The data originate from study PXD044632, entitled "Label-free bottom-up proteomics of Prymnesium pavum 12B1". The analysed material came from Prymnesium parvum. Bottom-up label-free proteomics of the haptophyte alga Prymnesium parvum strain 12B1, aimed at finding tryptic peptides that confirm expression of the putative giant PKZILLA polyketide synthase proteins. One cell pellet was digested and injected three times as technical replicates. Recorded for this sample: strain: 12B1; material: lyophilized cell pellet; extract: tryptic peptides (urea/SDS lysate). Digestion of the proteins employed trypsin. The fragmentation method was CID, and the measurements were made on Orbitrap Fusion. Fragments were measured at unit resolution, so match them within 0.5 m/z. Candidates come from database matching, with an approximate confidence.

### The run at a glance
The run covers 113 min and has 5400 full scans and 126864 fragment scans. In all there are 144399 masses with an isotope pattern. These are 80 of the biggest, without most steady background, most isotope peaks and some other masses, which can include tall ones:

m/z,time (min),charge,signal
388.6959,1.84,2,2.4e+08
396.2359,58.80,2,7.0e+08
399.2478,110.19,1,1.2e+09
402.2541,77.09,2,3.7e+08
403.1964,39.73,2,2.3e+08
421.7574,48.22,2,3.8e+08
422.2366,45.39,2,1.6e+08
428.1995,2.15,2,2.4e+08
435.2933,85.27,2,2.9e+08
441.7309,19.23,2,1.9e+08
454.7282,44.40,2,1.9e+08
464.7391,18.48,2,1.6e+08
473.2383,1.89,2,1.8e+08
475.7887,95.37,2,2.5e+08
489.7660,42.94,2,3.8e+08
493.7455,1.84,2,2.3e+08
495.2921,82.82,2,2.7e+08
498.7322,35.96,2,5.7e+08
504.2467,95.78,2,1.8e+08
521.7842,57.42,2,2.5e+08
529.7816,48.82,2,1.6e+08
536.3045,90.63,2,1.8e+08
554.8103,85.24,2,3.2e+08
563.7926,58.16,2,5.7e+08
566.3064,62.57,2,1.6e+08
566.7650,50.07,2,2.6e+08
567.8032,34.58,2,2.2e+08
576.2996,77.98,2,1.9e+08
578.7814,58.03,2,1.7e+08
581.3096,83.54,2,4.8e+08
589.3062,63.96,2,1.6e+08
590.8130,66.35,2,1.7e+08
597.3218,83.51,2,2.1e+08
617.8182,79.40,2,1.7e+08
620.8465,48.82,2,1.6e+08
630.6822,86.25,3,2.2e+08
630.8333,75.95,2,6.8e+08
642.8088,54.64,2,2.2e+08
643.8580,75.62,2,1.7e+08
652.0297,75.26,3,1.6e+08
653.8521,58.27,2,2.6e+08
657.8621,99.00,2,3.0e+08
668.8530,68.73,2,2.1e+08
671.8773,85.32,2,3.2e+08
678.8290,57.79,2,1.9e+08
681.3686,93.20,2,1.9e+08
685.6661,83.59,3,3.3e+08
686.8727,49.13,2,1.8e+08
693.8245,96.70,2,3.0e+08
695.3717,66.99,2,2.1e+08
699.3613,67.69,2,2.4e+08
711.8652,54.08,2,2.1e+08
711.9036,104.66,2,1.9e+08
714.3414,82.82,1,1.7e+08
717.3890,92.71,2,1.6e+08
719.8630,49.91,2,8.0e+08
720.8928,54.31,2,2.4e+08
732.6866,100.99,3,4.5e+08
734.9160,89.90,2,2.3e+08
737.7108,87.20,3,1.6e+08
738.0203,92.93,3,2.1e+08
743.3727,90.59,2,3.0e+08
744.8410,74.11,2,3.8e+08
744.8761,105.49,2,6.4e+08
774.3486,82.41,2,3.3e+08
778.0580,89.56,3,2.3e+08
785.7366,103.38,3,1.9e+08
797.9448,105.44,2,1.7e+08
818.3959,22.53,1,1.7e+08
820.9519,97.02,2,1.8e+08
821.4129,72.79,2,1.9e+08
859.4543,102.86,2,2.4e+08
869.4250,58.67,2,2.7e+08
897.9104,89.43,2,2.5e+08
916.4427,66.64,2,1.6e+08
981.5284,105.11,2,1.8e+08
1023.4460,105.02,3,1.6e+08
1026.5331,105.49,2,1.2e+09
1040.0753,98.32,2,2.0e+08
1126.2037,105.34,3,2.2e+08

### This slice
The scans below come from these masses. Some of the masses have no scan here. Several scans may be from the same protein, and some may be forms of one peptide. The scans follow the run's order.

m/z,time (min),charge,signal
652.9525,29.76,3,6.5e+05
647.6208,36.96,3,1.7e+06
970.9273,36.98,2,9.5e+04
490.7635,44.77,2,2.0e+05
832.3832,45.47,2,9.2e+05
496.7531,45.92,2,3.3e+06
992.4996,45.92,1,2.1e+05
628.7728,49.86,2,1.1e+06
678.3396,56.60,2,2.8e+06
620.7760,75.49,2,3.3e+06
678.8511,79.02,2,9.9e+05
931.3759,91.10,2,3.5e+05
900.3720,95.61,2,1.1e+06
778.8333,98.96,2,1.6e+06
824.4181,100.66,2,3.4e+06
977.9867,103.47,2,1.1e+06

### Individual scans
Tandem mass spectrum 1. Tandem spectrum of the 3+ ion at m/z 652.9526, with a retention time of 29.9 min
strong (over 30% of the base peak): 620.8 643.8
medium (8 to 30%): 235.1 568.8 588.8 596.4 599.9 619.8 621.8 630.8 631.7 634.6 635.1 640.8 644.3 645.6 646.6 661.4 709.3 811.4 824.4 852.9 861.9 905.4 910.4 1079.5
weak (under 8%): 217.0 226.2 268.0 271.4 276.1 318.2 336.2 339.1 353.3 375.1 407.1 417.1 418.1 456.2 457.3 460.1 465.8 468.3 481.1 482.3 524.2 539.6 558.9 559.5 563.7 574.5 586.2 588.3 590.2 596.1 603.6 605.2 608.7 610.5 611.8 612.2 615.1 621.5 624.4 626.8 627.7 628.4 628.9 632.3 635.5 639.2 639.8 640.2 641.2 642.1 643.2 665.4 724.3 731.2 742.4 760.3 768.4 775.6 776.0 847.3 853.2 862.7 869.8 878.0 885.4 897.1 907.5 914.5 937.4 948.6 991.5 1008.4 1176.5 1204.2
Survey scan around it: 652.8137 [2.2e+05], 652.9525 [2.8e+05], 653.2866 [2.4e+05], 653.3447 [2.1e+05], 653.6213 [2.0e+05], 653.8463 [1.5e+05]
Call: M[Oxidation]STAYTAHSC[Carbamidomethyl]AVQEQTR
Confidence in the match: 0.99
Next best: n/a
What each peak is: 643.8 -> y11^2, 811.4 -> y14^2, 861.9 -> y15^2, 852.9 -> y15-H2O^2, 661.4 -> y5, 905.4 -> y16^2, 235.1 -> b2, 407.1 -> b4, 991.5 -> y8, 276.1 -> y2

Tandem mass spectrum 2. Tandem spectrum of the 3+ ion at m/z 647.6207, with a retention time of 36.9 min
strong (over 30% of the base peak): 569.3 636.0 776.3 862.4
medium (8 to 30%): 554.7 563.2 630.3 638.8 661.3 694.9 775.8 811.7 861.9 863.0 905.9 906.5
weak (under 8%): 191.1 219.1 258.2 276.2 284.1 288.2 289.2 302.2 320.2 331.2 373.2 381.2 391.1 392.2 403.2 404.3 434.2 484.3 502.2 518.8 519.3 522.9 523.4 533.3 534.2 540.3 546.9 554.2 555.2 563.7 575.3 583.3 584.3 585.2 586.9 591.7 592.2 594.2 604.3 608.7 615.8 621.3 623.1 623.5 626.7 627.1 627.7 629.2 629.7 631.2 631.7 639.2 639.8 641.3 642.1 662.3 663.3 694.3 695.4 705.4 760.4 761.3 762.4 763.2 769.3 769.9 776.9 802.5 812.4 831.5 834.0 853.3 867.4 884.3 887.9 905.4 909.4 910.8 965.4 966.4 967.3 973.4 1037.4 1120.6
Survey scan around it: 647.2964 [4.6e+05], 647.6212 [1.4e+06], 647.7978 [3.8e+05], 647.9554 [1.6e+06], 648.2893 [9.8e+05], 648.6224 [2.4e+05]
Relative to scan 1, this peptide measures about 16.00 Da lighter. Recurring here: scan 1's y2, y5, y14^2 and y16^2. Moved by the same mass: that scan's b2 to 219.1, b4 to 391.1.
Call: MSTAYTAHSC[Carbamidomethyl]AVQEQTR
Confidence in the match: 0.99
Next best: n/a
What each peak is: 569.3 -> y15-H2O^3 or y15-NH3^3, 862.4 -> y15^2, 776.3 -> y13^2, 811.7 -> y14^2, 661.3 -> y5, 533.3 -> y4, 662.3 -> y5 M+1, 302.2 -> b3-H2O, 373.2 -> b4-H2O, 219.1 -> b2, 694.3 -> y12^2, 404.3 -> y3, 391.1 -> b4, 905.4 -> y16^2, 554.2 -> b5, 760.4 -> y6, 831.5 -> y7, 276.2 -> y2

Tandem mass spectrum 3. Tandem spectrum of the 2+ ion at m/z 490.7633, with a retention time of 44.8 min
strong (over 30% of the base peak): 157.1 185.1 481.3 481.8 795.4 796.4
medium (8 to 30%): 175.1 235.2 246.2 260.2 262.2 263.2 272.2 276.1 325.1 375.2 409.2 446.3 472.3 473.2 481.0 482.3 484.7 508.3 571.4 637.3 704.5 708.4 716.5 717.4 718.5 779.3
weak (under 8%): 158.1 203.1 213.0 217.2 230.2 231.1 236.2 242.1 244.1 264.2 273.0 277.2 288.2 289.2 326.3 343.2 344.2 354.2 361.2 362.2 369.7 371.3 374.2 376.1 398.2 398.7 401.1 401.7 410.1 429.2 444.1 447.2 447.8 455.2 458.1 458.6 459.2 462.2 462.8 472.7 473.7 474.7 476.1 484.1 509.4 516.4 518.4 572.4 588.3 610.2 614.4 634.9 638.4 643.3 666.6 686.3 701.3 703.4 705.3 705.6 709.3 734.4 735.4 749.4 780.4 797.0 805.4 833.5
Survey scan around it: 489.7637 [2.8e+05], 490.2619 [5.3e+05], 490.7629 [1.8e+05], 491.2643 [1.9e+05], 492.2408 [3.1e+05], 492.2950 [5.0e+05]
Call: AISAEVYAR as its M+1 isotope
Confidence in the match: 0.99
Next best: n/a
What each peak is: 795.4 -> y7, 481.3 -> prec-H2O^2, 796.4 -> y7 M+1, 185.1 -> b2, 157.1 -> a2, 472.3 -> b5, 637.3 -> y5, 409.2 -> y3, 571.4 -> b6, 708.4 -> y6, 508.3 -> y4, 325.1 -> b4-H2O, 246.2 -> y2, 716.5 -> b7-H2O, 175.1 -> y1, 272.2 -> b3, 734.4 -> b7, 709.3 -> y6 M+1, 343.2 -> b4, 805.4 -> b8, 638.4 -> y5 M+1, 410.1 -> y3 M+1, 572.4 -> b6 M+1, 509.4 -> y4 M+1

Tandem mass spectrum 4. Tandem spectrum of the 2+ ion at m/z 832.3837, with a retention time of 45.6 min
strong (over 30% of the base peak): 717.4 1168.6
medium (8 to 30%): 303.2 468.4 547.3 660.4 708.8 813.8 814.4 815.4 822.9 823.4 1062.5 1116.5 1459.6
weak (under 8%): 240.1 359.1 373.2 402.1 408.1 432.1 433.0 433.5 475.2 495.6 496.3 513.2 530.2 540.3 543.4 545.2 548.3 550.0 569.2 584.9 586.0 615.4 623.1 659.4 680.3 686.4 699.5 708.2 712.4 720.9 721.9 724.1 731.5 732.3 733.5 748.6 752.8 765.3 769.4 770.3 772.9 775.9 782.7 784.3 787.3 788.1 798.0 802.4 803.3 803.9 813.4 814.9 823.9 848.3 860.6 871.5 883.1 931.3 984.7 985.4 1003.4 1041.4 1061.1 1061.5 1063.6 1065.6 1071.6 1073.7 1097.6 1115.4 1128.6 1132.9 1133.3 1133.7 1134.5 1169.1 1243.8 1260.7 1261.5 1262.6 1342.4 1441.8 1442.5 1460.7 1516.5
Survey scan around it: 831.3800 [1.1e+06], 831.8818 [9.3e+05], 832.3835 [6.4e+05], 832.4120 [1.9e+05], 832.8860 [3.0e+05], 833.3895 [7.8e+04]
Call: TEQHPSLTFSQC[Carbamidomethyl]TK
Confidence in the match: 0.99
Next best: n/a
What each peak is: 717.4 -> y12^2, 1168.6 -> y10, 823.4 -> prec-H2O^2, 468.4 -> a4, 496.3 -> b4, 1071.6 -> y9, 1041.4 -> b9, 770.3 -> y6, 871.5 -> y7, 680.3 -> b6, 359.1 -> b3, 408.1 -> y3, 1128.6 -> b10

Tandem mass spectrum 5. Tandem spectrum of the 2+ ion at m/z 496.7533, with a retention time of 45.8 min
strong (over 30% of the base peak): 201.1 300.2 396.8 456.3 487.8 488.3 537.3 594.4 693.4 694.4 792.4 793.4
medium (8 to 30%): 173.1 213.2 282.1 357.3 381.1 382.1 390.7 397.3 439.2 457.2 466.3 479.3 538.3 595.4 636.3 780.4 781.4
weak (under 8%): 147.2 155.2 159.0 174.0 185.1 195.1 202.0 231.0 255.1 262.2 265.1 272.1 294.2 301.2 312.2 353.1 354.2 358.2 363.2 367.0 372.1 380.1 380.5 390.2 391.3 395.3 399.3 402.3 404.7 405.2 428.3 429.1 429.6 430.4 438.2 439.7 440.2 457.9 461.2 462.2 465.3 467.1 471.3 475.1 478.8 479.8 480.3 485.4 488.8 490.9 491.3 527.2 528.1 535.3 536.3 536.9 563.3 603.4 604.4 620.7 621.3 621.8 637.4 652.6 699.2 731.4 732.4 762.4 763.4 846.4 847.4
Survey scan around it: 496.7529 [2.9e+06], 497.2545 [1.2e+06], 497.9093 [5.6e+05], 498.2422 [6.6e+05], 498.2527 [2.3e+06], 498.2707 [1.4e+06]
Call: AEVGVFQDK
Confidence in the match: 0.99
Next best: n/a
What each peak is: 693.4 -> y6, 792.4 -> y7, 201.1 -> b2, 537.3 -> y4, 456.3 -> b5, 300.2 -> b3, 793.4 -> y7 M+1, 694.4 -> y6 M+1, 396.8 -> y7^2, 487.8 -> prec-H2O^2, 173.1 -> a2, 538.3 -> y4 M+1, 636.3 -> y5, 282.1 -> b3-H2O, 357.3 -> b4, 457.2 -> b5 M+1, 262.2 -> y2, 438.2 -> b5-H2O, 603.4 -> b6, 637.4 -> y5 M+1, 731.4 -> b7, 846.4 -> b8, 390.2 -> y3, 847.4 -> b8 M+1, 147.2 -> y1, 604.4 -> b6 M+1, 732.4 -> b7 M+1

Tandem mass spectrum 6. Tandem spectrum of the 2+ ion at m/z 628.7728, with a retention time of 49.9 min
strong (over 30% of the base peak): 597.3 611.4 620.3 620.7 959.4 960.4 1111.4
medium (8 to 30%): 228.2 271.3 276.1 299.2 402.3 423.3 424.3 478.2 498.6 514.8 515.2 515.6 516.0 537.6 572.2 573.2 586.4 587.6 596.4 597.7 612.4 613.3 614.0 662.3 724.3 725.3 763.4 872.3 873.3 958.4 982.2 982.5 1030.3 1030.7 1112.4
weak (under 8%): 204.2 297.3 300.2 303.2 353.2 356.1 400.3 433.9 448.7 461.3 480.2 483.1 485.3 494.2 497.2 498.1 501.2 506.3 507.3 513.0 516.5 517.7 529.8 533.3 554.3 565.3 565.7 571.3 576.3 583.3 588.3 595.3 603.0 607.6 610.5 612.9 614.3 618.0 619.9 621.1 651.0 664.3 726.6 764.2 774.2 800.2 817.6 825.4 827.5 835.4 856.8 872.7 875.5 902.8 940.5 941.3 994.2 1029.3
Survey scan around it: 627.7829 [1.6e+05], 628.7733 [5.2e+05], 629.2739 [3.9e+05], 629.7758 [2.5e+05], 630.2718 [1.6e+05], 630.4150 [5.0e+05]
Call: GGLASM[Oxidation]DDAFEK
Confidence in the match: 0.99
Next best: n/a
What each peak is: 620.7 -> prec-NH3^2, 958.4 -> y8, 299.2 -> b4, 423.3 -> y3, 763.4 -> b8, 515.6 -> y9^2, 271.3 -> a4, 724.3 -> y6, 276.1 -> y2, 228.2 -> b3, 533.3 -> b6, 764.2 -> b8 M+1, 494.2 -> y4, 940.5 -> y8-H2O

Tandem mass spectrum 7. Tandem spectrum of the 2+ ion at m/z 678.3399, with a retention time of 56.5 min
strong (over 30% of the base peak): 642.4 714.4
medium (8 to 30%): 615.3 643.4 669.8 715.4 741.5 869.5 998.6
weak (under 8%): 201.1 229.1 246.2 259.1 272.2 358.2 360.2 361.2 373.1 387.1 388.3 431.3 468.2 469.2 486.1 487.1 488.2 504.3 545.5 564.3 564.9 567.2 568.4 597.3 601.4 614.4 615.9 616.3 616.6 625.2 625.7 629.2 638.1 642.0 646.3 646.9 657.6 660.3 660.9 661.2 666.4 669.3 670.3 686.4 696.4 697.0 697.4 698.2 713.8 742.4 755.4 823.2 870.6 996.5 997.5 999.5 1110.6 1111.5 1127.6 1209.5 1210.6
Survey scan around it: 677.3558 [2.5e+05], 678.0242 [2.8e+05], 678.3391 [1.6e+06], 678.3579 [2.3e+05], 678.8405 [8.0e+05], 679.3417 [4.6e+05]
Call: DLEEQVPNANVK
Confidence in the match: 0.99
Next best: n/a
What each peak is: 642.4 -> y6, 714.4 -> b6, 643.4 -> y6 M+1, 741.5 -> y7, 715.4 -> b6 M+1, 615.3 -> b5, 998.6 -> y9, 869.5 -> y8, 697.4 -> b6-NH3, 669.3 -> prec-H2O^2, 487.1 -> b4, 358.2 -> b3, 742.4 -> y7 M+1, 360.2 -> y3, 696.4 -> b6-H2O, 996.5 -> b9, 870.6 -> y8 M+1, 229.1 -> b2, 1209.5 -> b11, 564.3 -> y10^2, 201.1 -> a2, 1127.6 -> y10, 999.5 -> y9 M+1, 997.5 -> b9 M+1, 698.2 -> b6-NH3 M+1, 488.2 -> b4 M+1, 361.2 -> y3 M+1

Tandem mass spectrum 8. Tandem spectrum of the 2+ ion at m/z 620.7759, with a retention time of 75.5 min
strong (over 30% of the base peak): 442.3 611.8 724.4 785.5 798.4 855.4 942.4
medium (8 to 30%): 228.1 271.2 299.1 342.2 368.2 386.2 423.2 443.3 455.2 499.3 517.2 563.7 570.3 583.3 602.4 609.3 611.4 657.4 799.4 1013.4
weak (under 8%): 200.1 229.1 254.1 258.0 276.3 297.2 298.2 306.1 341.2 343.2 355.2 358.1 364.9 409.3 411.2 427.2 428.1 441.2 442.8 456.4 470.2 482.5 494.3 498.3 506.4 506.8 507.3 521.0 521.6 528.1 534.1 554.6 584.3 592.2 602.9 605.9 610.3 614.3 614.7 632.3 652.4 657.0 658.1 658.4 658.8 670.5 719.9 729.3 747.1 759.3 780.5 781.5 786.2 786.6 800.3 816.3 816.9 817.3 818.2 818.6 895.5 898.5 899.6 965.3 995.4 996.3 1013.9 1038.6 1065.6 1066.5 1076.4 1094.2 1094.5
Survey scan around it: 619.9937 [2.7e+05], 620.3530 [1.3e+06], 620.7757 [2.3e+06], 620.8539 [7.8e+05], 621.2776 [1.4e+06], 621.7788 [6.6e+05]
Relative to scan 6, this peptide measures about 15.99 Da lighter. The peaks in common include that scan's b3, b4, y2, y3, y4 and y6. Moved by the same mass: that scan's b6 to 517.2, y8 to 942.4.
Call: GGLASMDDAFEK
Confidence in the match: 0.99
Next best: n/a
What each peak is: 942.4 -> y8, 611.8 -> prec-H2O^2, 855.4 -> y7, 724.4 -> y6, 299.1 -> b4, 1013.4 -> y9, 583.3 -> y11-H2O^2, 228.1 -> b3, 386.2 -> b5, 499.3 -> b6-H2O, 517.2 -> b6, 609.3 -> y5, 368.2 -> b5-H2O, 423.2 -> y3, 563.7 -> y10^2, 271.2 -> a4, 494.3 -> y4, 1094.5 -> b11, 614.3 -> b7-H2O, 276.3 -> y2, 632.3 -> b7, 995.4 -> y9-H2O, 1076.4 -> b11-H2O, 200.1 -> a3, 610.3 -> y5 M+1, 729.3 -> b8-H2O, 996.3 -> y9-H2O M+1

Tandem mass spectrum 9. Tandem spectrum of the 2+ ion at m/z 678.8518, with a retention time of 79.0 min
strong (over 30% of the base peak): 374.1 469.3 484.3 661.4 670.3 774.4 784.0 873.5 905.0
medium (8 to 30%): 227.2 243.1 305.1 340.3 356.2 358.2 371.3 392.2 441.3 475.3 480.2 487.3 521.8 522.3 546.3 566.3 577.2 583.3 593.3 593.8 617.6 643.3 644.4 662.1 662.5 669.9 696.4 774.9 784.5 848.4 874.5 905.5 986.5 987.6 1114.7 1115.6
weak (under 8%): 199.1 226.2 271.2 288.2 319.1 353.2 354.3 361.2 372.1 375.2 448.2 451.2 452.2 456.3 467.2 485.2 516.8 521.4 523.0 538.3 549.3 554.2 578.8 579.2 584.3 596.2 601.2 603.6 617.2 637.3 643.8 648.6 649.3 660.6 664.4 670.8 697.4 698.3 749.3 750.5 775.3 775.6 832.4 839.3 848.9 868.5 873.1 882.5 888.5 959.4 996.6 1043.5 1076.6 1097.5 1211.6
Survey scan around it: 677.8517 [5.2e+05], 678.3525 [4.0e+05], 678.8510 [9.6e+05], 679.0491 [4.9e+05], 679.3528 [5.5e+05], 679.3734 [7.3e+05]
Call: NQQIVIDANWR
Confidence in the match: 0.99
Next best: n/a
What each peak is: 661.4 -> y5, 873.5 -> y7, 670.3 -> prec-H2O^2, 484.3 -> b4, 774.4 -> y6, 583.3 -> b5, 1114.7 -> y9, 874.5 -> y7 M+1, 371.3 -> b3, 986.5 -> y8, 243.1 -> b2, 475.3 -> y3, 696.4 -> b6, 546.3 -> y4, 987.6 -> y8 M+1, 566.3 -> b5-NH3, 1115.6 -> y9 M+1, 643.3 -> y5-H2O, 485.2 -> b4 M+1, 584.3 -> b5 M+1, 456.3 -> a4, 361.2 -> y2, 467.2 -> b4-NH3, 882.5 -> b8, 226.2 -> b2-NH3, 697.4 -> b6 M+1, 372.1 -> b3 M+1, 354.3 -> b3-NH3, 996.6 -> b9, 353.2 -> b3-H2O

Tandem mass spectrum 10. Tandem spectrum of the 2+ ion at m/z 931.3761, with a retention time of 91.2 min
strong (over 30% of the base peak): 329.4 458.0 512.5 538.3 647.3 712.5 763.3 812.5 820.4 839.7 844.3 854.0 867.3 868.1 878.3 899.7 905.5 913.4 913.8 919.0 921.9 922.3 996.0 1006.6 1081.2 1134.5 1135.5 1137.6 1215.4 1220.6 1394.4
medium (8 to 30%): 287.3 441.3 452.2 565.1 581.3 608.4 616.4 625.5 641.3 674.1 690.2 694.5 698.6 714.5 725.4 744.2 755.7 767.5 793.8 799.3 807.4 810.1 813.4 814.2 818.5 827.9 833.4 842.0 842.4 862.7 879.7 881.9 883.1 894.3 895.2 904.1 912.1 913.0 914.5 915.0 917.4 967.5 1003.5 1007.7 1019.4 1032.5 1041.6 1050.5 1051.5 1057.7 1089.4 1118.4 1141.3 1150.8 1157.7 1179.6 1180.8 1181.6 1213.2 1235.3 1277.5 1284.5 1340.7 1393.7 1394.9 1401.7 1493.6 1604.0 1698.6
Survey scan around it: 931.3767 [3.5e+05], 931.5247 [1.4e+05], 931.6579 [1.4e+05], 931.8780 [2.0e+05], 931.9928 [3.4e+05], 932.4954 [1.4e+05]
Call: YGSC[Carbamidomethyl]C[Carbamidomethyl]VEMDIWEANK
Confidence in the match: 0.90
Next best: n/a
What each peak is: 922.3 -> prec-H2O^2, 647.3 -> y5, 1006.6 -> y8, 1135.5 -> y9, 1215.4 -> b10, 1394.4 -> y11, 1401.7 -> b11, 1007.7 -> y8 M+1, 1698.6 -> y14 or b14-NH3

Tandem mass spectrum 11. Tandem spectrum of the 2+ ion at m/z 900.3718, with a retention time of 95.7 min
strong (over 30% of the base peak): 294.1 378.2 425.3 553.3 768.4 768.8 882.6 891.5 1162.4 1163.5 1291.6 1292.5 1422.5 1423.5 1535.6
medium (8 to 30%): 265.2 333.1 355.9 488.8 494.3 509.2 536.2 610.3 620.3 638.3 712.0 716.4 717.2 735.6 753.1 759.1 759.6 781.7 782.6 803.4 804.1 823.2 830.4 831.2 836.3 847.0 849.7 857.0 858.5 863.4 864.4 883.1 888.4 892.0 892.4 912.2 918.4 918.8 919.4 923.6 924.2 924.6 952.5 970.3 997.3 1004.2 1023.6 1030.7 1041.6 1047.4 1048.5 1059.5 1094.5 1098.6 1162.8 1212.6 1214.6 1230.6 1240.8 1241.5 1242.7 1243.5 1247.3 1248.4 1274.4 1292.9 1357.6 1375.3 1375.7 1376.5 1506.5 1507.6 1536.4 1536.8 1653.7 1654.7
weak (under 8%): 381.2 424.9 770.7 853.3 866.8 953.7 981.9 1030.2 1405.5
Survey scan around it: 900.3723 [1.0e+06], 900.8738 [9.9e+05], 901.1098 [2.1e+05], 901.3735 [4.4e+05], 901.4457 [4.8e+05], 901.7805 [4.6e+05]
Call: TYLMEDEDSYQMFK
Confidence in the match: 0.99
Next best: n/a
What each peak is: 1291.6 -> y10, 1422.5 -> y11, 1162.4 -> y9, 378.2 -> b3, 1292.5 -> y10 M+1, 768.8 -> y12^2, 1535.6 -> y12, 891.5 -> prec-H2O^2, 553.3 -> y4, 1423.5 -> y11 M+1, 425.3 -> y3, 294.1 -> y2, 882.6 -> b7, 1375.7 -> b11, 803.4 -> y6, 1047.4 -> y8, 265.2 -> b2, 1654.7 -> b13 M+1, 918.4 -> y7, 1506.5 -> b12, 1653.7 -> b13, 716.4 -> y5, 638.3 -> b5, 620.3 -> b5-H2O, 1376.5 -> b11 M+1, 509.2 -> b4, 610.3 -> a5, 997.3 -> b8, 1507.6 -> b12 M+1, 864.4 -> b7-H2O, 712.0 -> y11^2, 1048.5 -> y8 M+1, 1357.6 -> b11-H2O, 1405.5 -> y11-NH3

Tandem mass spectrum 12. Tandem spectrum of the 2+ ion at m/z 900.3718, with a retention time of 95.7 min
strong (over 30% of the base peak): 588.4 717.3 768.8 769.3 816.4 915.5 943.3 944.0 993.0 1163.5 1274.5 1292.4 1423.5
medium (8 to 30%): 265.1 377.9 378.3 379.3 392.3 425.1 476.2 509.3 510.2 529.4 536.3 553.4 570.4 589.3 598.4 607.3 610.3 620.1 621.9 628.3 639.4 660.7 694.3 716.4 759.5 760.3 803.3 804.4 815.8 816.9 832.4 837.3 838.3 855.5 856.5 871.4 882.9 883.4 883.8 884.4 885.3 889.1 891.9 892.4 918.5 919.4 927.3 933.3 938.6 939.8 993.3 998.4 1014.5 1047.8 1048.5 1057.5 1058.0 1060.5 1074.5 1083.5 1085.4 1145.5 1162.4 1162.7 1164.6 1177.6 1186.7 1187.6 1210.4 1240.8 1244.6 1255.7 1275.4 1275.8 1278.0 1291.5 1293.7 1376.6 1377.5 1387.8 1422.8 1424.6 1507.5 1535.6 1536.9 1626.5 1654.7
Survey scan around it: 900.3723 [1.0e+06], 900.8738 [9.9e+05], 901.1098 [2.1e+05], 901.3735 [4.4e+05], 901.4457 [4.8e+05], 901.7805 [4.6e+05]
The same precursor as scan 11 and at about the same time. The peaks in common include that scan's y5, y6, y7, y9, y10, y11, y12 and y12^2.
Call: TYLMEDEDSYQMFK
Confidence in the match: 0.90
Next best: n/a
What each peak is: 768.8 -> y12^2, 1274.5 -> y10-NH3, 378.3 -> b3, 1162.4 -> y9, 1291.5 -> y10, 553.4 -> y4, 1145.5 -> y9-NH3, 918.5 -> y7, 1275.4 -> y10-NH3 M+1, 265.1 -> b2, 716.4 -> y5, 425.1 -> y3, 610.3 -> a5, 803.3 -> y6, 536.3 -> y4-NH3, 1422.8 -> y11, 509.3 -> b4, 1535.6 -> y12

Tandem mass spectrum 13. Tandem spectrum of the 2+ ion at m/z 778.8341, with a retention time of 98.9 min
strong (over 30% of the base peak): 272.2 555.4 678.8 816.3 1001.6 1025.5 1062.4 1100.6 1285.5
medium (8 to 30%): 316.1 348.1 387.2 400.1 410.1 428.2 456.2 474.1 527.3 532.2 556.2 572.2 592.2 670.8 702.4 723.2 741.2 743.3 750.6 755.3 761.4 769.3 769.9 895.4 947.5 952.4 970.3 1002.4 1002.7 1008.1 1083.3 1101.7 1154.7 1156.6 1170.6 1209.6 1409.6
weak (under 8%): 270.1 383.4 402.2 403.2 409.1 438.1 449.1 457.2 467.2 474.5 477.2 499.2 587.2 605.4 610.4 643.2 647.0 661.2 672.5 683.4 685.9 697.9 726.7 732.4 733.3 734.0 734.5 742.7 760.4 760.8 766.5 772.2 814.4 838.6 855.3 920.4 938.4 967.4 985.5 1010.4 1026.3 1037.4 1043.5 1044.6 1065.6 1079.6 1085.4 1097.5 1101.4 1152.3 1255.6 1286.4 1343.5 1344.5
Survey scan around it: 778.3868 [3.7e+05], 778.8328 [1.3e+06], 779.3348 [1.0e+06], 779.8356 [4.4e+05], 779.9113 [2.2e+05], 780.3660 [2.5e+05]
Call: EAFFDMNDLSDPR
Confidence in the match: 0.99
Next best: n/a
What each peak is: 272.2 -> y2, 1285.5 -> b11, 1062.4 -> y9, 678.8 -> y11^2, 816.3 -> y7, 1209.6 -> y10, 769.9 -> prec-H2O^2, 952.4 -> b8-H2O, 456.2 -> y4-H2O, 592.2 -> b5-H2O, 947.5 -> y8, 474.1 -> y4, 702.4 -> y6, 723.2 -> b6-H2O, 1083.3 -> b9, 741.2 -> b6, 387.2 -> y3, 1170.6 -> b10, 1409.6 -> y12-H2O, 348.1 -> b3, 970.3 -> b8, 1152.3 -> b10-H2O, 587.2 -> y5, 605.4 -> y10^2, 477.2 -> b4-H2O, 610.4 -> b5, 855.3 -> b7, 1286.4 -> b11 M+1, 467.2 -> a4

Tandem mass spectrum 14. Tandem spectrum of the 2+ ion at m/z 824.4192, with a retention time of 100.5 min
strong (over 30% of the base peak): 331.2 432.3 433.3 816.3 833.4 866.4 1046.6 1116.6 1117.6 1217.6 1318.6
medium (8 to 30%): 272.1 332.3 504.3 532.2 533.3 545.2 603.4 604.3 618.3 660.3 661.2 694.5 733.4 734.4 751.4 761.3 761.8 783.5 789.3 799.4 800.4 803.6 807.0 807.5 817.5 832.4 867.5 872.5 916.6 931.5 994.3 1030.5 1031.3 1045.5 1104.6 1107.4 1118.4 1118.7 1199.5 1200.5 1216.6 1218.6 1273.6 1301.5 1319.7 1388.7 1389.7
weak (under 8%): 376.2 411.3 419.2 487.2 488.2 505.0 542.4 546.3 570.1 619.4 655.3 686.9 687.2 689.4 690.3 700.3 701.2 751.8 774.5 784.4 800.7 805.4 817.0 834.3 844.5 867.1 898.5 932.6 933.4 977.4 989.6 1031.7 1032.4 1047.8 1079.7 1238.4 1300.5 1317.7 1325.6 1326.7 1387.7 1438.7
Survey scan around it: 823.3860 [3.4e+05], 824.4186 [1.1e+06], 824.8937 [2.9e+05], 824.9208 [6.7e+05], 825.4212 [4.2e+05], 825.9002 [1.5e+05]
Call: FIDGVANVVDWTPSK
Confidence in the match: 0.99
Next best: n/a
What each peak is: 432.3 -> y4, 331.2 -> y3, 1116.6 -> y10, 832.4 -> y7, 1216.6 -> b11, 733.4 -> y6, 532.2 -> b5, 1045.5 -> y9, 504.3 -> a5, 1199.5 -> b11-NH3, 1030.5 -> b10, 799.4 -> b8-NH3, 931.5 -> y8, 618.3 -> y5, 694.5 -> y13^2, 603.4 -> b6, 1387.7 -> y13, 1317.7 -> b12, 700.3 -> b7-NH3, 376.2 -> b3, 898.5 -> b9-NH3, 932.6 -> y8 M+1, 689.4 -> a7

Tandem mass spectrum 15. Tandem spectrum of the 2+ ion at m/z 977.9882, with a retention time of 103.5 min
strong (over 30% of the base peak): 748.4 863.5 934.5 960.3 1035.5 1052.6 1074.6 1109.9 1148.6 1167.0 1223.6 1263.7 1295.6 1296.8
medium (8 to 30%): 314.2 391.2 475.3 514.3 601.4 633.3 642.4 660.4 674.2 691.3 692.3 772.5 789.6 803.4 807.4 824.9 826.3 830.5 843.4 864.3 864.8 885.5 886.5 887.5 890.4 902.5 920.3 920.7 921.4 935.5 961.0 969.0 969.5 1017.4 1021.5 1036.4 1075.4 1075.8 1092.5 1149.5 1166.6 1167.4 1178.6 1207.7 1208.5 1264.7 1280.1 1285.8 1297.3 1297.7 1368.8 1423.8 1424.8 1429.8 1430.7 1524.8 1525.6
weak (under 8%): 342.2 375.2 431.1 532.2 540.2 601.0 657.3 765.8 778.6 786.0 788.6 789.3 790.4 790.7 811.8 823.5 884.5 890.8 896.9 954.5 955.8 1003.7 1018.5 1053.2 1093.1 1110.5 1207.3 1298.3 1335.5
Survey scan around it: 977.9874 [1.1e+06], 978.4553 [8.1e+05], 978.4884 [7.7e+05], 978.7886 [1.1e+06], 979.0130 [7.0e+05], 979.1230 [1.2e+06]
Call: MTVVTQFLTADGTDSGALK
Confidence in the match: 0.99
Next best: n/a
What each peak is: 863.5 -> y9, 1035.5 -> y11, 1148.6 -> y12, 748.4 -> y8, 934.5 -> y10, 1295.6 -> y13, 1074.6 -> b10-H2O, 902.5 -> b8-H2O, 1524.8 -> y15, 1036.4 -> y11 M+1, 935.5 -> y10 M+1, 864.3 -> y9 M+1, 807.4 -> b7, 1075.4 -> b10-H2O M+1, 1149.5 -> y12 M+1, 969.0 -> prec-H2O^2, 1092.5 -> b10, 660.4 -> b6, 920.7 -> b8, 1207.7 -> b11, 691.3 -> y7, 642.4 -> b6-H2O, 1424.8 -> y14 M+1, 1423.8 -> y14, 314.2 -> b3-H2O or y3-NH3, 475.3 -> y5, 1021.5 -> b9, 514.3 -> b5-H2O, 1525.6 -> y15 M+1, 532.2 -> b5, 431.1 -> b4

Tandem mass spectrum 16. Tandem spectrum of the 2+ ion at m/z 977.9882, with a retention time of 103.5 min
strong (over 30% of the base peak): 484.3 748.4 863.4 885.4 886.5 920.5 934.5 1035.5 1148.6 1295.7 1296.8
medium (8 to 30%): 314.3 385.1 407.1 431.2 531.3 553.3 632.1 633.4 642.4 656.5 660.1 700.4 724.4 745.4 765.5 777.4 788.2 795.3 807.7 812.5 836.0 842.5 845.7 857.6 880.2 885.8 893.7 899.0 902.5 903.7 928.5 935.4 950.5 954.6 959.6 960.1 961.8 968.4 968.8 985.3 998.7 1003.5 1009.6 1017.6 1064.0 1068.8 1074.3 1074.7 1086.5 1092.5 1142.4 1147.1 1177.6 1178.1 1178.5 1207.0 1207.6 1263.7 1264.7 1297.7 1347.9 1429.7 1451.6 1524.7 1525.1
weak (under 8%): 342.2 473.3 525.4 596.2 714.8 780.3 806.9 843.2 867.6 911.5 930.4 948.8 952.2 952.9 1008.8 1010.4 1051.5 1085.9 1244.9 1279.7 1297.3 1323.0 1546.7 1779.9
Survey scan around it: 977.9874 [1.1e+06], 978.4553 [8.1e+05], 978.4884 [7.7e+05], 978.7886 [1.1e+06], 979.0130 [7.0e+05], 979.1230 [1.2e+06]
The same precursor as scan 15 and at about the same time. Recurring here: scan 15's b11, y8, y9, y10, y11, y12, y13 and y15.
Call: MTVVTQFLTADGTDSGALK
Confidence in the match: 0.99
Next best: n/a
What each peak is: 1295.7 -> y13, 863.4 -> y9, 934.5 -> y10, 1035.5 -> y11, 1148.6 -> y12, 920.5 -> b8, 748.4 -> y8, 902.5 -> b8-H2O, 1003.5 -> b9-H2O, 642.4 -> b6-H2O, 1092.5 -> b10, 1524.7 -> y15, 812.5 -> y16^2, 431.2 -> b4, 935.4 -> y10 M+1, 1207.6 -> b11, 314.3 -> y3-NH3 or b3-H2O

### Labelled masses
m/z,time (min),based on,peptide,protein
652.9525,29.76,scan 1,M[Oxidation]STAYTAHSC[Carbamidomethyl]AVQEQTR,"cellulose 1,4-beta-cellobiosidase (non-reducing end) (A0AB34JAQ8)"
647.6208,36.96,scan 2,MSTAYTAHSC[Carbamidomethyl]AVQEQTR,"cellulose 1,4-beta-cellobiosidase (non-reducing end) (A0AB34JAQ8)"
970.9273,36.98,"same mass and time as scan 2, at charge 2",MSTAYTAHSC[Carbamidomethyl]AVQEQTR,"cellulose 1,4-beta-cellobiosidase (non-reducing end) (A0AB34JAQ8)"
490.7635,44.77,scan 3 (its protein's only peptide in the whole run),AISAEVYAR as its M+1 isotope,CGL160/ATPI domain-containing protein (A0AB34ISW5) (rests on one peptide)
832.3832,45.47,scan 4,TEQHPSLTFSQC[Carbamidomethyl]TK,"cellulose 1,4-beta-cellobiosidase (non-reducing end) (A0AB34JAQ8)"
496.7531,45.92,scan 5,AEVGVFQDK,"cellulose 1,4-beta-cellobiosidase (non-reducing end) (A0AB34JAQ8)"
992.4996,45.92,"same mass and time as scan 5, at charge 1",AEVGVFQDK,"cellulose 1,4-beta-cellobiosidase (non-reducing end) (A0AB34JAQ8)"
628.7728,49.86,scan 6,GGLASM[Oxidation]DDAFEK,"cellulose 1,4-beta-cellobiosidase (non-reducing end) (A0AB34JAQ8)"
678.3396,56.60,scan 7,DLEEQVPNANVK,"cellulose 1,4-beta-cellobiosidase (non-reducing end) (A0AB34JAQ8)"
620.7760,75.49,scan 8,GGLASMDDAFEK,"cellulose 1,4-beta-cellobiosidase (non-reducing end) (A0AB34JAQ8)"
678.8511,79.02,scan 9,NQQIVIDANWR,"cellulose 1,4-beta-cellobiosidase (non-reducing end) (A0AB34JAQ8)"
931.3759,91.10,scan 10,YGSC[Carbamidomethyl]C[Carbamidomethyl]VEMDIWEANK,"cellulose 1,4-beta-cellobiosidase (non-reducing end) (A0AB34JAQ8)"
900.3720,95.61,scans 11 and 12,TYLMEDEDSYQMFK,"cellulose 1,4-beta-cellobiosidase (non-reducing end) (A0AB34JAQ8)"
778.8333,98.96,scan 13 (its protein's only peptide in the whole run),EAFFDMNDLSDPR,Rubredoxin-like domain-containing protein (A0AB34JNY6) (rests on one peptide)
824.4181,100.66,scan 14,FIDGVANVVDWTPSK,"cellulose 1,4-beta-cellobiosidase (non-reducing end) (A0AB34JAQ8)"
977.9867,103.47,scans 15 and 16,MTVVTQFLTADGTDSGALK,"cellulose 1,4-beta-cellobiosidase (non-reducing end) (A0AB34JAQ8)"

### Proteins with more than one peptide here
- Scans 1, 2, 4, 5, 6, 7, 8, 9, 10, 11, 12, 14, 15 and 16: 10 peptides of cellulose 1,4-beta-cellobiosidase (non-reducing end) (AB1Y20_002303, A0AB34JAQ8). These scans cover residues 24-37, 45-55, 127-140, 201-215, 225-256, 306-324, 359-367, 374-385 and 431-442 of its 598 residues.